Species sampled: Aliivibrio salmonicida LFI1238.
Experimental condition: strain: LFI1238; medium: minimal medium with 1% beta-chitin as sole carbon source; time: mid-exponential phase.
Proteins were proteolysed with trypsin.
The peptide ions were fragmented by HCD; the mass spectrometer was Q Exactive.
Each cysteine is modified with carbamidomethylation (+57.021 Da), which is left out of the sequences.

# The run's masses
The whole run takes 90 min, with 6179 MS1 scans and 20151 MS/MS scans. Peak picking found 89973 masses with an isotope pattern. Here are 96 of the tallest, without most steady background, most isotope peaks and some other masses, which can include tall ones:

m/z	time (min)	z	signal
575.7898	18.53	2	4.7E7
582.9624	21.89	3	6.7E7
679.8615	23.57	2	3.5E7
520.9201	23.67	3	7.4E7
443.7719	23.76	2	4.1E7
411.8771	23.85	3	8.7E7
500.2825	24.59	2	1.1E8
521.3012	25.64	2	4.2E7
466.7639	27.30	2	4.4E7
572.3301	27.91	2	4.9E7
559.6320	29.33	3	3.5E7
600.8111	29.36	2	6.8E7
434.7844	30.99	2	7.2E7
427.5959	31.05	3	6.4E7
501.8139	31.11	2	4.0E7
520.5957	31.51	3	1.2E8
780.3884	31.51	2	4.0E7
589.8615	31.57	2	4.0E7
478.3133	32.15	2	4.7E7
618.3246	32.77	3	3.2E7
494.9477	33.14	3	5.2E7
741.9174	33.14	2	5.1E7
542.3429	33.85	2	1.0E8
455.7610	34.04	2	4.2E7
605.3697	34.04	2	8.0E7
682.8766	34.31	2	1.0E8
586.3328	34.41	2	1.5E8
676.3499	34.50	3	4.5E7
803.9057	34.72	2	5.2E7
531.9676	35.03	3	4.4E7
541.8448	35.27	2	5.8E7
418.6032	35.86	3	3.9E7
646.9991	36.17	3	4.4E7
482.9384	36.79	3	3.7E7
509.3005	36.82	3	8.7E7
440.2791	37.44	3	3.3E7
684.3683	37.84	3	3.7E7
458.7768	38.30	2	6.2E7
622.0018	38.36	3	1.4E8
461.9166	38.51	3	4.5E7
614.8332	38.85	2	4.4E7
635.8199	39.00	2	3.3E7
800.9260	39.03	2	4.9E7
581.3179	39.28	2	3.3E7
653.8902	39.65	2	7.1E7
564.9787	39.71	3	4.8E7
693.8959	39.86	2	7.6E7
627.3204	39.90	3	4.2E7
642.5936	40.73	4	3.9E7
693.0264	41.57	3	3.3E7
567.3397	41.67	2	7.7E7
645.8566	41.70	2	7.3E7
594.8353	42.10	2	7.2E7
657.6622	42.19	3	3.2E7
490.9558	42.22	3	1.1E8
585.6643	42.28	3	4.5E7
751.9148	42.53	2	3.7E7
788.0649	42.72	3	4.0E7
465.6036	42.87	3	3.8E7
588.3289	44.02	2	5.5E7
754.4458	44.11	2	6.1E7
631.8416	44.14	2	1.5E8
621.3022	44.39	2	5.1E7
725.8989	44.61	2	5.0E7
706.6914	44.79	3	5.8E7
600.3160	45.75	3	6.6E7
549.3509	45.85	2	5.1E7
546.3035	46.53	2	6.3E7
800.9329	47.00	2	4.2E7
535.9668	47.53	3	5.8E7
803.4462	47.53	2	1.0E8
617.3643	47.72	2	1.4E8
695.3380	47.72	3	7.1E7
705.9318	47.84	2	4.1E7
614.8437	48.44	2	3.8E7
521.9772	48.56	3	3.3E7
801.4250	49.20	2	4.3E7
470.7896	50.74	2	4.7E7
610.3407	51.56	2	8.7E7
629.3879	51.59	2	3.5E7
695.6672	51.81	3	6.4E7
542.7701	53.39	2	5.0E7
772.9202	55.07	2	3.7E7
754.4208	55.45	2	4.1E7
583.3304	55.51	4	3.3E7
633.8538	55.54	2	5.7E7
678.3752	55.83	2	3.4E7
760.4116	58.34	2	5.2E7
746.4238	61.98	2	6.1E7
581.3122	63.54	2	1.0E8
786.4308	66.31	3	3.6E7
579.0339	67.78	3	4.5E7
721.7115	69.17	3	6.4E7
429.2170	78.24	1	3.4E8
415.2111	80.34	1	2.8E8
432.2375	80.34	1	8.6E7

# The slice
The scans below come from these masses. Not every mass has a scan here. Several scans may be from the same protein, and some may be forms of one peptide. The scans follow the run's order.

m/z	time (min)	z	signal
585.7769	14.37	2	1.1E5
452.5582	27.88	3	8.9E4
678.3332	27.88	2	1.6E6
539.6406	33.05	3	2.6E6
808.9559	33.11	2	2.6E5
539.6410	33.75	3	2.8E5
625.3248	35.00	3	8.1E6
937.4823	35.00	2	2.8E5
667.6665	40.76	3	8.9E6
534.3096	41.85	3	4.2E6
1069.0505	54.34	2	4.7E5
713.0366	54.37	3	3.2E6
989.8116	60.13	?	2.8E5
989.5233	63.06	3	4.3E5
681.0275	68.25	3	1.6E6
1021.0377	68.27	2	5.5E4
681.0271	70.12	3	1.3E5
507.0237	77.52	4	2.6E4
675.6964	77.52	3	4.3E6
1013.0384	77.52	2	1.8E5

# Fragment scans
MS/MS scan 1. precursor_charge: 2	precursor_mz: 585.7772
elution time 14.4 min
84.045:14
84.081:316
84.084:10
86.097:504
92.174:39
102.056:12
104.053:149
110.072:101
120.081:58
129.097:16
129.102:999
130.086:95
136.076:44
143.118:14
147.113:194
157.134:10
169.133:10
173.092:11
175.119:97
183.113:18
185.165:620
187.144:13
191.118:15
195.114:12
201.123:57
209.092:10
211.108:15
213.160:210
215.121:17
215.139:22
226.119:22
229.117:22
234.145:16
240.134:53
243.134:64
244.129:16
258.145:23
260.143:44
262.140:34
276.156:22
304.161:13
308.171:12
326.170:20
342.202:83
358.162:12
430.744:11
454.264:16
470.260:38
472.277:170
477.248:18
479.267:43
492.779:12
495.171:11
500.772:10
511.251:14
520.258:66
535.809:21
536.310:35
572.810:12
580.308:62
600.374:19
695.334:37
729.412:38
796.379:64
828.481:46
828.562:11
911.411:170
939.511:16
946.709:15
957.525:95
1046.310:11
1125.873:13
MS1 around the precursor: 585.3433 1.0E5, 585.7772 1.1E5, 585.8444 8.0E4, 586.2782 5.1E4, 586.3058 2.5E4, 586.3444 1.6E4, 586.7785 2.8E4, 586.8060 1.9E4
Peptide call: MKDTDYIER
Est. probability: 99%
Source protein: DNA gyrase subunit A (gyrA, B6EN41)
Fragment ions: 175.12 (y1); 304.16 (y2); 580.31 (y4); 695.33 (y5); 796.38 (y6); 911.41 (y7); 520.26 (y8(2+)); 260.14 (b2); 511.25 (y8-H2O(2+)); 495.17 (int. DTDY); 84.05 (imm. E-H2O); 84.08 (imm. K-NH3); 86.10 (imm. L/I); 102.06 (imm. E); 104.05 (imm. M); 136.08 (imm. Y)
Further peaks fit a co-eluting peptide: VIEVEKPVEK [z=2] - 147.11 (y1); 213.16 (b2); 276.16 (y2); 342.20 (b3); 472.28 (y4); 600.37 (y5); 729.41 (y6); 828.48 (y7); 957.53 (y8)

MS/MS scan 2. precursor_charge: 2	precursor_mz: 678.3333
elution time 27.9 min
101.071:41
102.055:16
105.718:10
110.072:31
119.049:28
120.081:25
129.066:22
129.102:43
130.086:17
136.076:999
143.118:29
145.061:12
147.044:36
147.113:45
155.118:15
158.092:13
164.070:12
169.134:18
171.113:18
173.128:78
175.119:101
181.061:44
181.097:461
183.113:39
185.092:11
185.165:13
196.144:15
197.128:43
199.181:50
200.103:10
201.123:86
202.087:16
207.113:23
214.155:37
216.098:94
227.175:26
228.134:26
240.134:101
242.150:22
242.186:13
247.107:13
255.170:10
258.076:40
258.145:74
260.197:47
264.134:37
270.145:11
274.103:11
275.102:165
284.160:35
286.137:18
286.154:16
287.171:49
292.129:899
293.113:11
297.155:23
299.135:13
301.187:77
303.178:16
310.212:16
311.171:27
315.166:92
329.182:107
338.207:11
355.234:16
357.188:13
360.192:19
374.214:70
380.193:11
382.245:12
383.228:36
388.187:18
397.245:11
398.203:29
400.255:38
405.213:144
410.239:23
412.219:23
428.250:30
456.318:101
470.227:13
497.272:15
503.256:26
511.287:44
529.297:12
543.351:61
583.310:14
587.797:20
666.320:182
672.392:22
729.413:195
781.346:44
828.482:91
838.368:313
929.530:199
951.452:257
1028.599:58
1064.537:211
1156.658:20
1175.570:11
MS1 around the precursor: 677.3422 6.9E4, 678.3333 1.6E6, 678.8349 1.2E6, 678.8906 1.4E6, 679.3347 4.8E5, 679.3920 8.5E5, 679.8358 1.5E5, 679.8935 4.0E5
Peptide call: YQILGDYEAQR
Est. probability: 99%
Source protein: DNA gyrase subunit A (gyrA, B6EN41)
Fragment ions: 175.12 (y1); 303.18 (y2); 374.21 (y3); 503.26 (y4); 666.32 (y5); 781.35 (y6); 838.37 (y7); 951.45 (y8); 1064.54 (y9); 292.13 (b2); 405.21 (b3); 158.09 (y1-NH3); 286.15 (y2-NH3); 357.19 (y3-NH3); 1175.57 (y10-NH3); 587.80 (y10-H2O(2+)); 275.10 (b2-NH3); 388.19 (b3-NH3); 264.13 (a2); 143.12 (int. LG-CO); 171.11 (int. LG); 199.18 (int. IL-CO); 200.10 (int. AQ); 214.16 (int. QI-CO); 227.18 (int. IL); 242.15 (int. QI); 286.14 (int. LGD); 293.11 (int. YE); 355.23 (int. QIL); 101.07 (imm. Q); 102.06 (imm. E); 136.08 (imm. Y)
Further peaks fit a co-eluting peptide: LSGAVTVGESPVLK [z=2] - 147.11 (y1); 201.12 (b2); 258.15 (b3); 260.20 (y2); 329.18 (b4); 428.25 (b5); 456.32 (y4); 529.30 (b6); 543.35 (y5); 672.39 (y6); 729.41 (y7); 828.48 (y8); 929.53 (y9); 1028.60 (y10); 1156.66 (y12)

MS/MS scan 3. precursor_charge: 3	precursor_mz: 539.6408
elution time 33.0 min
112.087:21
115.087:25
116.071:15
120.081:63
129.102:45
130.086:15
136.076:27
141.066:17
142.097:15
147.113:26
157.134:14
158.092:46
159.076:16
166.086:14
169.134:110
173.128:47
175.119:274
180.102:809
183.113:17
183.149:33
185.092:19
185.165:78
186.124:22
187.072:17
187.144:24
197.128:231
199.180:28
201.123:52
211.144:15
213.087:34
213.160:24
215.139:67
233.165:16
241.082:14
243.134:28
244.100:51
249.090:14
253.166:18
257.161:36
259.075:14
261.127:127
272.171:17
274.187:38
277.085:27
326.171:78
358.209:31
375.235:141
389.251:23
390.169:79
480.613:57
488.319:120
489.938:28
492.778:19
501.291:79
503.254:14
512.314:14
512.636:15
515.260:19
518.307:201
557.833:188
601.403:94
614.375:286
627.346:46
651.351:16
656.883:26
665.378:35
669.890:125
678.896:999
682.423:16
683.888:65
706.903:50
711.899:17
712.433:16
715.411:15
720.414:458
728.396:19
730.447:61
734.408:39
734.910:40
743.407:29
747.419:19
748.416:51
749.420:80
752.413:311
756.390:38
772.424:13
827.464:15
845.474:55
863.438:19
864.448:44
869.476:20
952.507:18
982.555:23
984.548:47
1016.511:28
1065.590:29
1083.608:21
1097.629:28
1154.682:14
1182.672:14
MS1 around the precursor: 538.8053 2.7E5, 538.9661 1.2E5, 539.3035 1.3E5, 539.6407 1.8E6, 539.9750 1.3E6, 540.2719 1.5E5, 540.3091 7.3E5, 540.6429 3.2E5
Peptide call: LM(+15.99)EIIRDELITVR
Est. probability: 99%
Source protein: DNA gyrase subunit A (gyrA, B6EN41)
Fragment ions: 175.12 (y1); 274.19 (y2); 375.24 (y3); 488.32 (y4); 601.40 (y5); 730.45 (y6); 845.47 (y7); 501.29 (y8(2+)); 557.83 (y9(2+)); 614.38 (y10(2+)); 678.90 (y11(2+)); 752.41 (y12(2+)); 261.13 (b2); 390.17 (b3); 503.25 (b4); 1016.51 (b8); 158.09 (y1-NH3); 257.16 (y2-NH3); 358.21 (y3-NH3); 712.43 (y6-H2O); 827.46 (y7-H2O); 984.55 (y8-NH3); 492.78 (y8-NH3(2+)); 1097.63 (y9-NH3); 669.89 (y11-H2O(2+)); 720.41 (y12-CH4SO(2+)); 743.41 (y12-H2O(2+)); 197.13 (b2-CH4SO); 326.17 (b3-CH4SO); 952.51 (b8-CH4SO); 1065.59 (b9-CH4SO); 518.31 (parent-CH4SO(3+)); 173.13 (int. TV-CO); 183.11 (int. TV-H2O); 187.14 (int. IT-CO); 201.12 (int. TV); 215.14 (int. IT); 243.13 (int. EI); 249.09 (int. M(+15.99)E-CO); 259.08 (int. M(+15.99)E-H2O); 277.09 (int. M(+15.99)E); 112.09 (imm. R-NH3)

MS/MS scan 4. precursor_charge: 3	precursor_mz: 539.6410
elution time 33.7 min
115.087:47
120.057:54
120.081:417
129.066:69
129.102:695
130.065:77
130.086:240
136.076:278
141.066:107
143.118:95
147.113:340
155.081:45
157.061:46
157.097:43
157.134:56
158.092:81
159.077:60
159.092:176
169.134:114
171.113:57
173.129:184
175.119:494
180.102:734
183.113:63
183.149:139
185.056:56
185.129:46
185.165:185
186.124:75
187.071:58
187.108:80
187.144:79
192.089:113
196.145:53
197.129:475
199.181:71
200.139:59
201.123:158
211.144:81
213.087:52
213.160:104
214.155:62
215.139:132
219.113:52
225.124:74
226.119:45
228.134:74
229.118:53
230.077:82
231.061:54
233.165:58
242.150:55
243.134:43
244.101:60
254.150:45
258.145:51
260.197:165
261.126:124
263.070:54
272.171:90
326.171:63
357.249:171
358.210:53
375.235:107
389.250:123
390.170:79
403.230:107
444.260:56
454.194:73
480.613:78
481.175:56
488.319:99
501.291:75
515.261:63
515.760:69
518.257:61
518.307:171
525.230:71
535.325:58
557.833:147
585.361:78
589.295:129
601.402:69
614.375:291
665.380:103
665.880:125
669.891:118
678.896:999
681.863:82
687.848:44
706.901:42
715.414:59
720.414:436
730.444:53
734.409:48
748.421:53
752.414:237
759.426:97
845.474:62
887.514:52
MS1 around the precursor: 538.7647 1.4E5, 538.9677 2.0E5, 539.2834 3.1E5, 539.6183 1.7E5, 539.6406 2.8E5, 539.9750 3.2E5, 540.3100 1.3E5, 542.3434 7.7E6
The same precursor as scan 3. The peaks in common include that scan's y5, y6, y7, y8(2+), y9(2+), y10(2+), y11(2+) and y12(2+).
Peptide call: LM(+15.99)EIIRDELITVR
Est. probability: 99%
Source protein: DNA gyrase subunit A (gyrA, B6EN41)
Fragment ions: 175.12 (y1); 375.24 (y3); 488.32 (y4); 601.40 (y5); 730.44 (y6); 845.47 (y7); 501.29 (y8(2+)); 557.83 (y9(2+)); 614.38 (y10(2+)); 678.90 (y11(2+)); 752.41 (y12(2+)); 261.13 (b2); 390.17 (b3); 158.09 (y1-NH3); 358.21 (y3-NH3); 669.89 (y11-H2O(2+)); 720.41 (y12-CH4SO(2+)); 197.13 (b2-CH4SO); 326.17 (b3-CH4SO); 518.31 (parent-CH4SO(3+))

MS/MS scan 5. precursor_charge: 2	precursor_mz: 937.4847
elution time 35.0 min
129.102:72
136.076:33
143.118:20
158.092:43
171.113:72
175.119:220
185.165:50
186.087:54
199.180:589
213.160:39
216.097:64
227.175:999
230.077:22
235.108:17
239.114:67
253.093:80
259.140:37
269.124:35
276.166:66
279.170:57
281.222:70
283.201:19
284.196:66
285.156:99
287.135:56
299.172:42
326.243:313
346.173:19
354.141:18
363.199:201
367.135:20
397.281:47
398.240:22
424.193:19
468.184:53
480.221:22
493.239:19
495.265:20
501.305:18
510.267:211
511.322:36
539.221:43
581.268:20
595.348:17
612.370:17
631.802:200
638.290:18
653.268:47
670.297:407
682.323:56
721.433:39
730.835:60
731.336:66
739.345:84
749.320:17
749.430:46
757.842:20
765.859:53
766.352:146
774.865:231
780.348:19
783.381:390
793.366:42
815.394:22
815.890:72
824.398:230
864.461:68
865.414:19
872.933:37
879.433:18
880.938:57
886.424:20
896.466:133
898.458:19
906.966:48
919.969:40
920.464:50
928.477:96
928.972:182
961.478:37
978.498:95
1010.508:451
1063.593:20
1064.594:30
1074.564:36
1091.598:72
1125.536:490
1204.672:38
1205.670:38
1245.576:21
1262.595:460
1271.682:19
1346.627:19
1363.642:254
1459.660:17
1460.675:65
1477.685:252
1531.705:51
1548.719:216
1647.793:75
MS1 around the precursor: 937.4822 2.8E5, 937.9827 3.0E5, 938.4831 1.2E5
Peptide call: LLVANTHDNILCFSTR
Est. probability: 99%
Source protein: DNA gyrase subunit A (gyrA, B6EN41)
Fragment ions: 175.12 (y1); 276.17 (y2); 363.20 (y3); 510.27 (y4); 670.30 (y5); 783.38 (y6); 896.47 (y7); 1010.51 (y8); 1125.54 (y9); 1262.60 (y10); 631.80 (y10(2+)); 1363.64 (y11); 682.32 (y11(2+)); 1477.69 (y12); 739.35 (y12(2+)); 1548.72 (y13); 774.87 (y13(2+)); 1647.79 (y14); 824.40 (y14(2+)); 880.94 (y15(2+)); 227.18 (b2); 326.24 (b3); 397.28 (b4); 511.32 (b5); 612.37 (b6); 749.43 (b7); 864.46 (b8); 978.50 (b9); 1204.67 (b11); 158.09 (y1-NH3); 259.14 (y2-NH3); 346.17 (y3-NH3); 493.24 (y4-NH3); 653.27 (y5-NH3); 766.35 (y6-NH3); 879.43 (y7-NH3); 1245.58 (y10-NH3); 730.84 (y12-NH3(2+)); 1531.71 (y13-NH3); 765.86 (y13-H2O(2+)); 815.39 (y14-H2O(2+)); 815.89 (y14-NH3(2+)); 595.35 (b6-NH3); 961.48 (b9-NH3); 1074.56 (b10-NH3); 199.18 (a2); 721.43 (a7); 928.48 (parent-H2O(2+)); 928.97 (parent-NH3(2+)); 143.12 (int. VA-CO); 171.11 (int. VA); 185.17 (int. LV-CO); 186.09 (int. AN); 213.16 (int. LV); 216.10 (int. NT); 230.08 (int. DN); 235.11 (int. FS); 239.11 (int. TH); 253.09 (int. HD); 269.12 (int. ANT-H2O); 284.20 (int. LVA); 285.16 (int. VAN); 287.14 (int. ANT); 354.14 (int. THD); 367.14 (int. HDN); 398.24 (int. LVAN); 424.19 (int. ANTH); 468.18 (int. NTHD); 480.22 (int. HDNI); 731.34 (y12-NH3(2+)+i); 1205.67 (b11+i)

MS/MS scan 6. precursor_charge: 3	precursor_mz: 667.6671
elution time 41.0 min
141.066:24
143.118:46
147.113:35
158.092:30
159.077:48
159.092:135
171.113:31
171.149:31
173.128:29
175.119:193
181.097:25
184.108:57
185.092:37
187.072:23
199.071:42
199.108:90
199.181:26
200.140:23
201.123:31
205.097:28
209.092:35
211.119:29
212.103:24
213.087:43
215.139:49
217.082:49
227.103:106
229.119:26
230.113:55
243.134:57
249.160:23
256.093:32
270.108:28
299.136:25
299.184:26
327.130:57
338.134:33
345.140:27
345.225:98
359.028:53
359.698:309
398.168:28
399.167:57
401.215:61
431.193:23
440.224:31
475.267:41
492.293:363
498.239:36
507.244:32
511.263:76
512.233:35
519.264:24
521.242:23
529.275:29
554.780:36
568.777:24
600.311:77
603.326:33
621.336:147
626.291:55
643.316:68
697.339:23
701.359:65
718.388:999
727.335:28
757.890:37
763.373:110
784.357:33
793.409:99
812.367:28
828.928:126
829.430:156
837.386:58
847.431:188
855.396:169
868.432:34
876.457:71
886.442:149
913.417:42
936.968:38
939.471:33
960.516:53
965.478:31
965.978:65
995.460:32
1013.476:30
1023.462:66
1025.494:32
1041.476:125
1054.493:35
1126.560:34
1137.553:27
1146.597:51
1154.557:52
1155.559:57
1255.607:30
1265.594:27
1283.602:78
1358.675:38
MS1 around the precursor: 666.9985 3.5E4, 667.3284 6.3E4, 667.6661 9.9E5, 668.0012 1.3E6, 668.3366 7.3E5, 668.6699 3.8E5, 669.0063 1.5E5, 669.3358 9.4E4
Peptide call: AGTDAARPDWLEPEFGIR
Est. probability: 99%
Source protein: DNA gyrase subunit A (gyrA, B6EN41)
Fragment ions: 175.12 (y1); 345.23 (y3); 492.29 (y4); 621.34 (y5); 718.39 (y6); 359.70 (y6(2+)); 847.43 (y7); 960.52 (y8); 1146.60 (y9); 1358.68 (y11); 757.89 (y12(2+)); 793.41 (y13(2+)); 828.93 (y14(2+)); 886.44 (y15(2+)); 936.97 (y16(2+)); 965.48 (y17(2+)); 230.11 (b3); 345.14 (b4); 643.32 (b7); 855.40 (b9); 1041.48 (b10); 521.24 (b10(2+)); 1154.56 (b11); 1283.60 (b12); 158.09 (y1-NH3); 475.27 (y4-NH3); 603.33 (y5-H2O); 701.36 (y6-NH3); 212.10 (b3-H2O); 327.13 (b4-H2O); 398.17 (b5-H2O); 626.29 (b7-NH3); 837.39 (b9-H2O); 1023.46 (b10-H2O); 512.23 (b10-H2O(2+)); 568.78 (b11-H2O(2+)); 1265.59 (b12-H2O); 1013.48 (a10); 1126.56 (a11); 1255.61 (a12); 141.07 (int. GT-H2O); 143.12 (int. GI-CO); 159.08 (int. GT); 171.11 (int. GI); 185.09 (int. PD-CO); 187.07 (int. DA); 199.07 (int. TD-H2O); 199.11 (int. EP-CO); 205.10 (int. FG); 209.09 (int. EP-H2O); 213.09 (int. PD); 215.14 (int. LE-CO); 217.08 (int. TD); 227.10 (int. EP); 243.13 (int. LE); 299.18 (int. AAR); 399.17 (int. PDW); 431.19 (int. PEFG); 440.22 (int. ARPD); 159.09 (imm. W); 829.43 (y14(2+)+i); 965.98 (y17(2+)+i); 1155.56 (b11+i)

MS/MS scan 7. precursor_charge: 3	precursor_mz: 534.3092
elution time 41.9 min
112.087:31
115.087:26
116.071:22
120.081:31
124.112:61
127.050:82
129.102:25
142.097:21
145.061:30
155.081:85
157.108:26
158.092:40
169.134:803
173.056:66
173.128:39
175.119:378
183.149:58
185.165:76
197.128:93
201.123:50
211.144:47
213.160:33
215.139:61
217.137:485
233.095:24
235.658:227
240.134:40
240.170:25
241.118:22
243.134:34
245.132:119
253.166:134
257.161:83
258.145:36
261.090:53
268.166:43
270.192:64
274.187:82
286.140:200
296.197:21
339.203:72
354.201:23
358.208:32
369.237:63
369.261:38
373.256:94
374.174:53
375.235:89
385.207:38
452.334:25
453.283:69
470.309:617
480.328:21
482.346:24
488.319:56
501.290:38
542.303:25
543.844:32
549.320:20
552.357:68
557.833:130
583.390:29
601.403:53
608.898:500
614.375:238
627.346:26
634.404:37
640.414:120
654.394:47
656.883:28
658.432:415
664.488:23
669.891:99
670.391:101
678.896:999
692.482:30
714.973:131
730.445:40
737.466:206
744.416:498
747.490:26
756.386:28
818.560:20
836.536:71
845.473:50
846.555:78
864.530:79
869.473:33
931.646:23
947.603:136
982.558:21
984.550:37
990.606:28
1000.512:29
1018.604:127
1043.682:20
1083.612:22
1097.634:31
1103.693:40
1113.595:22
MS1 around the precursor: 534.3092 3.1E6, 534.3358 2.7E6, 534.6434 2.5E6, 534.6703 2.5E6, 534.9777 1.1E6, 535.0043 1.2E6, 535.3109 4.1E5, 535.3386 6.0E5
Relative to scan 3, this peptide measures about 15.99 Da lighter. Shared peaks include scan 3's y4, y5, y6, y7, y8(2+), y9(2+), y10(2+) and y11(2+). Shifted by that mass, divided by the ion's charge: that scan's b2 to 245.13, b3 to 374.17, b8 to 1000.51, y12(2+) to 744.42.
Peptide call: LMEIIRDELITVR
Est. probability: 99%
Source protein: DNA gyrase subunit A (gyrA, B6EN41)
Fragment ions: 175.12 (y1); 274.19 (y2); 375.24 (y3); 488.32 (y4); 601.40 (y5); 730.45 (y6); 845.47 (y7); 501.29 (y8(2+)); 557.83 (y9(2+)); 614.38 (y10(2+)); 678.90 (y11(2+)); 744.42 (y12(2+)); 245.13 (b2); 374.17 (b3); 1000.51 (b8); 1113.60 (b9); 157.11 (y1-H2O); 158.09 (y1-NH3); 257.16 (y2-NH3); 358.21 (y3-NH3); 470.31 (y4-H2O); 235.66 (y4-H2O(2+)); 583.39 (y5-H2O); 984.55 (y8-NH3); 1097.63 (y9-NH3); 549.32 (y9-NH3(2+)); 669.89 (y11-H2O(2+)); 217.14 (a2); 173.13 (int. TV-CO); 197.13 (int. IT-H2O); 201.12 (int. TV); 215.14 (int. IT); 233.10 (int. ME-CO); 243.13 (int. EI); 261.09 (int. ME); 270.19 (int. IR); 112.09 (imm. R-NH3); 670.39 (y11-H2O(2+)+i)
Further peaks fit a co-eluting peptide: GDLVIRPLPGLPVVR [z=3] - 173.06 (b2); 286.14 (b3); 373.26 (y3); 385.21 (b4); 640.41 (y6); 654.39 (b6); 737.47 (y7); 864.53 (b8); 947.60 (y9); 1018.60 (b10)

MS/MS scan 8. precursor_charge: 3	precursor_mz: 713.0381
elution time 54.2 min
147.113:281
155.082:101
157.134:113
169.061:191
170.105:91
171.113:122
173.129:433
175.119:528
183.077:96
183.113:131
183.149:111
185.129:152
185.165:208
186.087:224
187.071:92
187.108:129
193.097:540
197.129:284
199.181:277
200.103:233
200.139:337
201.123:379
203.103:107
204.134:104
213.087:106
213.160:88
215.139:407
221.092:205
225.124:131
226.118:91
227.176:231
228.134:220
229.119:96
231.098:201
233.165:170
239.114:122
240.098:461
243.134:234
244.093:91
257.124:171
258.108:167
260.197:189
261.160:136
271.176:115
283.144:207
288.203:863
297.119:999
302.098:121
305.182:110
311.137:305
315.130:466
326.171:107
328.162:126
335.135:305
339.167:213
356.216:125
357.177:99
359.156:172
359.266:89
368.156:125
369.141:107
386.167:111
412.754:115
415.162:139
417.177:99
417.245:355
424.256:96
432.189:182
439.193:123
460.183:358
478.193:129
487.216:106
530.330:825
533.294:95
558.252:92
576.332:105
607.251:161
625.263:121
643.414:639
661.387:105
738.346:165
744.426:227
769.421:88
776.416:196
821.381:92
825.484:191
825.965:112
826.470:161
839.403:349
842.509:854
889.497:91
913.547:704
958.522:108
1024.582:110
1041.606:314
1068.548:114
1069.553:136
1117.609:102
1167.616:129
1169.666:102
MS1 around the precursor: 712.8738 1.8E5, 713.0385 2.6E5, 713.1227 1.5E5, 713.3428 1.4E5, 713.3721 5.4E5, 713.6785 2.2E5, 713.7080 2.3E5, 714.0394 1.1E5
Peptide call: EGQYFLTEQQAQAILELR
Est. probability: 99%
Source protein: DNA gyrase subunit A (gyrA, B6EN41)
Fragment ions: 175.12 (y1); 288.20 (y2); 417.25 (y3); 530.33 (y4); 643.41 (y5); 842.51 (y7); 913.55 (y8); 1041.61 (y9); 1169.67 (y10); 187.07 (b2); 315.13 (b3); 478.19 (b4); 625.26 (b5); 738.35 (b6); 271.18 (y2-NH3); 825.48 (y7-NH3); 412.75 (y7-H2O(2+)); 1024.58 (y9-NH3); 576.33 (y10-H2O(2+)); 169.06 (b2-H2O); 297.12 (b3-H2O); 460.18 (b4-H2O); 607.25 (b5-H2O); 821.38 (b7-H2O); 157.13 (int. AI-CO); 185.13 (int. AI); 186.09 (int. GQ); 197.13 (int. LT-H2O); 199.18 (int. IL-CO); 200.10 (int. QA); 203.10 (int. TE-CO); 213.09 (int. TE-H2O); 215.14 (int. LT); 225.12 (int. LE-H2O); 227.18 (int. IL); 231.10 (int. TE); 233.17 (int. FL-CO); 240.10 (int. EQ-H2O); 243.13 (int. LE); 257.12 (int. QQ); 258.11 (int. EQ); 261.16 (int. FL); 283.14 (int. YF-CO); 311.14 (int. YF); 328.16 (int. QQA); 356.22 (int. ILE); 359.16 (int. TEQ); 368.16 (int. EQQ-H2O); 386.17 (int. EQQ); 487.22 (int. TEQQ)

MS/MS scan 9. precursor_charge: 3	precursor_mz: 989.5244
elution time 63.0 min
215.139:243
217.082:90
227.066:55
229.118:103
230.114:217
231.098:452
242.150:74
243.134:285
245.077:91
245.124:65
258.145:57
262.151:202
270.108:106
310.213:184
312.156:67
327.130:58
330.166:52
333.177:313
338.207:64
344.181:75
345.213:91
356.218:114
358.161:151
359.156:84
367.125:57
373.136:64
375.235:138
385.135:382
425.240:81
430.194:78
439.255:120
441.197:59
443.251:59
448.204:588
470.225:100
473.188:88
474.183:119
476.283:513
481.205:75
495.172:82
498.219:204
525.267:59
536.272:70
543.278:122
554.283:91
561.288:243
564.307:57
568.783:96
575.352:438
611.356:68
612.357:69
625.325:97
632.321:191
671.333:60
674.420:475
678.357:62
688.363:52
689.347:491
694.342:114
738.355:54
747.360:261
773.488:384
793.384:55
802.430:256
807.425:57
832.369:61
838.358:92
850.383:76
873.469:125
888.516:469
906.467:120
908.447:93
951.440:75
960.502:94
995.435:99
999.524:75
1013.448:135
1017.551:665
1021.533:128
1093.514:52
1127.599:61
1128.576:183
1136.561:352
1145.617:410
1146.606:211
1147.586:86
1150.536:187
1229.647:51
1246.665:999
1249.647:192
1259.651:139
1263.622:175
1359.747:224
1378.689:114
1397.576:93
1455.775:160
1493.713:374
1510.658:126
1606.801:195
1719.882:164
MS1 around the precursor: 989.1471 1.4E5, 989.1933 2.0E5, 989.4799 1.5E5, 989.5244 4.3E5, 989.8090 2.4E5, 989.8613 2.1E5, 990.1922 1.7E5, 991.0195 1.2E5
Peptide call: TEIGAAIHDIDIEDLITQEDVVVTLSR with an M+1 precursor
Est. probability: 99%
Source protein: DNA gyrase subunit A (gyrA, B6EN41)
Fragment ions: 262.15 (y2); 375.24 (y3); 476.28 (y4); 575.35 (y5); 674.42 (y6); 773.49 (y7); 888.52 (y8); 1017.55 (y9); 1145.62 (y10); 1246.67 (y11); 1359.75 (y12); 231.10 (b2); 344.18 (b3); 543.28 (b6); 908.45 (b9); 1021.53 (b10); 1136.56 (b11); 568.78 (b11(2+)); 1249.65 (b12); 625.33 (b12(2+)); 1378.69 (b13); 1493.71 (b14); 747.36 (b14(2+)); 1606.80 (b15); 1719.88 (b16); 245.12 (y2-NH3); 1127.60 (y10-H2O); 564.31 (y10-H2O(2+)); 1229.65 (y11-NH3); 525.27 (b6-H2O); 738.36 (b14-H2O(2+)); 215.14 (int. IT); 217.08 (int. ED-CO); 227.07 (int. ED-H2O); 229.12 (int. DI); 230.11 (int. TQ); 242.15 (int. IGA); 243.13 (int. EI); 245.08 (int. ED); 358.16 (int. DIE); 359.16 (int. TQE); 373.14 (int. QED); 443.25 (int. DLIT); 473.19 (int. DIED); 474.18 (int. TQED); 481.21 (int. HDID)

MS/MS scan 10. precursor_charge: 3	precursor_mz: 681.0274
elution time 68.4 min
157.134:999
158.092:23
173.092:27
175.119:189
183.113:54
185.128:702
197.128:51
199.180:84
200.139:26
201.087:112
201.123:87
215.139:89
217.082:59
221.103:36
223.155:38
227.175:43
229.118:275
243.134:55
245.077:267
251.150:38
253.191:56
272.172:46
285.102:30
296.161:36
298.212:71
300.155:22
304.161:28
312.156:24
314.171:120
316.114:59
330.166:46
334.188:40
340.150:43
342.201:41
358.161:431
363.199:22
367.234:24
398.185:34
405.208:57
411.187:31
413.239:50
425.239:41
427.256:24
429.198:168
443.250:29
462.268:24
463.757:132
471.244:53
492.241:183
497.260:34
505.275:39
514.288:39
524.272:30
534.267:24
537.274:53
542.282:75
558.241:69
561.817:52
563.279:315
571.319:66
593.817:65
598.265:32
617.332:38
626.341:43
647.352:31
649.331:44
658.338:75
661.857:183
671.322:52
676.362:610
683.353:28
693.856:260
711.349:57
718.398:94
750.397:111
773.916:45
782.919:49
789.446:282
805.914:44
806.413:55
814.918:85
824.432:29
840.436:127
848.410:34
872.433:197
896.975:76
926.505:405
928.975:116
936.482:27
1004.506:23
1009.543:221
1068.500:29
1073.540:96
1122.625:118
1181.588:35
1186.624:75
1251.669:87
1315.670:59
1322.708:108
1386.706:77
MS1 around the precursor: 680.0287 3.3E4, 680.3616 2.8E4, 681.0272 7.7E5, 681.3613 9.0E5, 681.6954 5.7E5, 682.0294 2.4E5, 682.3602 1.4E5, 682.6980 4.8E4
Peptide call: ALLDEIAELM(+15.99)HILASTER
Est. probability: 99%
Source protein: DNA gyrase subunit A (gyrA, B6EN41)
Fragment ions: 175.12 (y1); 304.16 (y2); 405.21 (y3); 492.24 (y4); 563.28 (y5); 676.36 (y6); 789.45 (y7); 926.51 (y8); 463.76 (y8(2+)); 1073.54 (y9); 537.27 (y9(2+)); 1186.62 (y10); 593.82 (y10(2+)); 1315.67 (y11); 658.34 (y11(2+)); 1386.71 (y12); 693.86 (y12(2+)); 750.40 (y13(2+)); 814.92 (y14(2+)); 872.43 (y15(2+)); 928.98 (y16(2+)); 185.13 (b2); 298.21 (b3); 413.24 (b4); 542.28 (b5); 683.35 (b12(2+)); 158.09 (y1-NH3); 1009.54 (y9-CH4SO); 505.28 (y9-CH4SO(2+)); 1122.63 (y10-CH4SO); 561.82 (y10-CH4SO(2+)); 1251.67 (y11-CH4SO); 626.34 (y11-CH4SO(2+)); 649.33 (y11-H2O(2+)); 1322.71 (y12-CH4SO); 661.86 (y12-CH4SO(2+)); 718.40 (y13-CH4SO(2+)); 782.92 (y14-CH4SO(2+)); 805.91 (y14-H2O(2+)); 806.41 (y14-NH3(2+)); 840.44 (y15-CH4SO(2+)); 896.98 (y16-CH4SO(2+)); 524.27 (b5-H2O); 157.13 (a2); 514.29 (a5); 173.09 (int. AE-CO); 199.18 (int. LL-CO); 201.09 (int. AE); 201.12 (int. LD-CO); 215.14 (int. EI-CO); 217.08 (int. DE-CO); 223.16 (int. HI-CO); 227.18 (int. LL); 229.12 (int. LD); 243.13 (int. EI); 245.08 (int. DE); 251.15 (int. HI); 285.10 (int. M(+15.99)H); 296.16 (int. EIA-H2O); 314.17 (int. EIA); 340.15 (int. LDE-H2O); 342.20 (int. LLD); 358.16 (int. LDE); 398.19 (int. LM(+15.99)H); 427.26 (int. IAEL); 429.20 (int. DEIA); 471.24 (int. LLDE)

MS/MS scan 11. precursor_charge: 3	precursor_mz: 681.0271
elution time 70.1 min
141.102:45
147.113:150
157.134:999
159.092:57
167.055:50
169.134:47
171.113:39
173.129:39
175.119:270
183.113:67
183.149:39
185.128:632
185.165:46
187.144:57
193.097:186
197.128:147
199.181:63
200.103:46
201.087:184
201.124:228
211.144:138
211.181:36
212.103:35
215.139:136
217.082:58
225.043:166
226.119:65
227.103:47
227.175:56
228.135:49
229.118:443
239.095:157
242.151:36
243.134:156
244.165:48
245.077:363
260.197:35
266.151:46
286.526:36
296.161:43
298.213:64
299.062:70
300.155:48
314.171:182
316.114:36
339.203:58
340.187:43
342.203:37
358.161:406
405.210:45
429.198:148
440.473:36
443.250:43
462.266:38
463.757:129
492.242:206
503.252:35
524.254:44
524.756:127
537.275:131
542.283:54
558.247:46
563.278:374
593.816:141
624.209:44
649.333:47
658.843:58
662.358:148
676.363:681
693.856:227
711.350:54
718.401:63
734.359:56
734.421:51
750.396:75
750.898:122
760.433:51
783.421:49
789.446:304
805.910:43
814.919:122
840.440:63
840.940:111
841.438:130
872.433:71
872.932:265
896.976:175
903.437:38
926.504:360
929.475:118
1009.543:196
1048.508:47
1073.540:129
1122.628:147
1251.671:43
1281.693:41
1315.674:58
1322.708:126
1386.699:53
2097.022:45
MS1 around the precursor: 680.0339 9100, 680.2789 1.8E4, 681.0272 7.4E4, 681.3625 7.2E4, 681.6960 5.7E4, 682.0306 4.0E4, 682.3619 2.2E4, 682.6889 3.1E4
Same precursor as scan 10, but 2 min later. Shared peaks include scan 10's y9(2+), y10(2+), y11, y12, y12(2+), y13(2+), y14(2+) and y15(2+).
Peptide call: ALLDEIAELM(+15.99)HILASTER
Est. probability: 99%
Source protein: DNA gyrase subunit A (gyrA, B6EN41)
Fragment ions: 175.12 (y1); 405.21 (y3); 492.24 (y4); 563.28 (y5); 676.36 (y6); 789.45 (y7); 926.50 (y8); 463.76 (y8(2+)); 1073.54 (y9); 537.28 (y9(2+)); 593.82 (y10(2+)); 1315.67 (y11); 1386.70 (y12); 693.86 (y12(2+)); 750.40 (y13(2+)); 814.92 (y14(2+)); 872.43 (y15(2+)); 185.13 (b2); 298.21 (b3); 542.28 (b5); 1009.54 (y9-CH4SO); 1122.63 (y10-CH4SO); 1251.67 (y11-CH4SO); 649.33 (y11-H2O(2+)); 1322.71 (y12-CH4SO); 718.40 (y13-CH4SO(2+)); 805.91 (y14-H2O(2+)); 157.13 (a2); 199.18 (int. LL-CO); 201.09 (int. AE); 201.12 (int. LD-CO); 215.14 (int. EI-CO); 217.08 (int. DE-CO); 227.18 (int. LL); 229.12 (int. LD); 243.13 (int. EI); 245.08 (int. DE); 296.16 (int. EIA-H2O); 314.17 (int. EIA); 342.20 (int. LLD); 358.16 (int. LDE); 429.20 (int. DEIA); 750.90 (y13(2+)+i)

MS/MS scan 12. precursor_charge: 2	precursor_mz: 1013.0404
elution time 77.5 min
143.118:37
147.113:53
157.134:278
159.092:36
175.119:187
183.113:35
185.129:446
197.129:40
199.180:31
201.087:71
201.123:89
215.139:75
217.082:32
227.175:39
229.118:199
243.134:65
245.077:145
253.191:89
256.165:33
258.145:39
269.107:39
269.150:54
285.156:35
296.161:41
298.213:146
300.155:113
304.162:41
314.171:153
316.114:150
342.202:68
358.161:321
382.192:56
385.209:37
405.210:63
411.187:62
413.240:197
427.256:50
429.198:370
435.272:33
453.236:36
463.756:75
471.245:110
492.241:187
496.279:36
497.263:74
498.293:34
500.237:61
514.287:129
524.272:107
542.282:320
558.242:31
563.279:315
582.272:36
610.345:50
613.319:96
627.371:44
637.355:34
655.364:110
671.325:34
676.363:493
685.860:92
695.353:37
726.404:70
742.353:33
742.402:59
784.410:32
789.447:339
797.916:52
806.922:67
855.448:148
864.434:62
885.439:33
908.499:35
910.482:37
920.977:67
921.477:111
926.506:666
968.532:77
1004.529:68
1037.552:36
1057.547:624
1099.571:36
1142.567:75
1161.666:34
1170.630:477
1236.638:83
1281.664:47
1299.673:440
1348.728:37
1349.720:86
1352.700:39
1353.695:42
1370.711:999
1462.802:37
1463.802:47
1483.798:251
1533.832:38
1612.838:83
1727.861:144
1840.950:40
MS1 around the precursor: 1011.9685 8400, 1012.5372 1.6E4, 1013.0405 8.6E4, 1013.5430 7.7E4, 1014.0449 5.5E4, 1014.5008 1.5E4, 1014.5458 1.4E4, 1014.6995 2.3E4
Compared with scan 11, the neutral mass is about 15.99 Da lighter. Shared peaks include scan 11's b5, y1, y3, y4, y5, y6, y7 and y8. Moved by the same mass, divided by the ion's charge: scan 11's y9 to 1057.55, y11 to 1299.67, y12 to 1370.71, y12(2+) to 685.86, y13(2+) to 742.40.
Peptide call: ALLDEIAELMHILASTER
Est. probability: 99%
Source protein: DNA gyrase subunit A (gyrA, B6EN41)
Fragment ions: 175.12 (y1); 304.16 (y2); 405.21 (y3); 492.24 (y4); 563.28 (y5); 676.36 (y6); 789.45 (y7); 926.51 (y8); 1057.55 (y9); 1170.63 (y10); 1299.67 (y11); 1370.71 (y12); 685.86 (y12(2+)); 1483.80 (y13); 742.40 (y13(2+)); 1612.84 (y14); 806.92 (y14(2+)); 1727.86 (y15); 864.43 (y15(2+)); 1840.95 (y16); 920.98 (y16(2+)); 185.13 (b2); 298.21 (b3); 413.24 (b4); 542.28 (b5); 655.36 (b6); 726.40 (b7); 855.45 (b8); 968.53 (b9); 1099.57 (b10); 1236.64 (b11); 1349.72 (b12); 1462.80 (b13); 1533.83 (b14); 908.50 (y8-H2O); 1281.66 (y11-H2O); 1352.70 (y12-H2O); 1353.70 (y12-NH3); 797.92 (y14-H2O(2+)); 524.27 (b5-H2O); 637.36 (b6-H2O); 157.13 (a2); 514.29 (a5); 627.37 (a6); 1004.53 (parent-NH3(2+)); 199.18 (int. LL-CO); 201.09 (int. AE); 201.12 (int. LD-CO); 215.14 (int. EI-CO); 217.08 (int. DE-CO); 227.18 (int. LL); 229.12 (int. LD); 243.13 (int. EI); 245.08 (int. DE); 269.11 (int. MH); 296.16 (int. EIA-H2O); 314.17 (int. EIA); 342.20 (int. LLD); 358.16 (int. LDE); 382.19 (int. LMH); 427.26 (int. IAEL); 429.20 (int. DEIA); 435.27 (int. HILA); 471.25 (int. LLDE); 921.48 (y16(2+)+i); 1463.80 (b13+i)

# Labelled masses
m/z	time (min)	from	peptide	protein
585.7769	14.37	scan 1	MKDTDYIER	gyrA
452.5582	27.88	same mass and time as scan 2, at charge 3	YQILGDYEAQR	gyrA
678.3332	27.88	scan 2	YQILGDYEAQR	gyrA
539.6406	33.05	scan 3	LM(+15.99)EIIRDELITVR	gyrA
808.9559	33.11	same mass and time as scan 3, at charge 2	LM(+15.99)EIIRDELITVR	gyrA
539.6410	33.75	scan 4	LM(+15.99)EIIRDELITVR	gyrA
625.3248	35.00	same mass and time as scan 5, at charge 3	LLVANTHDNILCFSTR	gyrA
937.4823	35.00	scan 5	LLVANTHDNILCFSTR	gyrA
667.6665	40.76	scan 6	AGTDAARPDWLEPEFGIR	gyrA
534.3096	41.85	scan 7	LMEIIRDELITVR	gyrA
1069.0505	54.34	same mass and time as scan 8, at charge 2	EGQYFLTEQQAQAILELR	gyrA
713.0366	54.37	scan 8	EGQYFLTEQQAQAILELR	gyrA
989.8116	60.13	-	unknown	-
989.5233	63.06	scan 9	TEIGAAIHDIDIEDLITQEDVVVTLSR with an M+1 precursor	gyrA
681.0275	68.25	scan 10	ALLDEIAELM(+15.99)HILASTER	gyrA
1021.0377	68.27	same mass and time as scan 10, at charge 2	ALLDEIAELM(+15.99)HILASTER	gyrA
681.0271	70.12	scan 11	ALLDEIAELM(+15.99)HILASTER	gyrA
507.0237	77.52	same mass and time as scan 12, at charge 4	ALLDEIAELMHILASTER	gyrA
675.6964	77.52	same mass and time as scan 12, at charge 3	ALLDEIAELMHILASTER	gyrA
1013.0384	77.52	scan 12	ALLDEIAELMHILASTER	gyrA

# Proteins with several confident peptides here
- Scans 1, 2, 3, 4, 5, 6, 7, 8, 9, 10, 11 and 12: 8 peptides of DNA gyrase subunit A (gyrA, B6EN41). These scans cover residues 432-467, 485-515, 524-550, 556-566 and 577-601 of its 885 residues.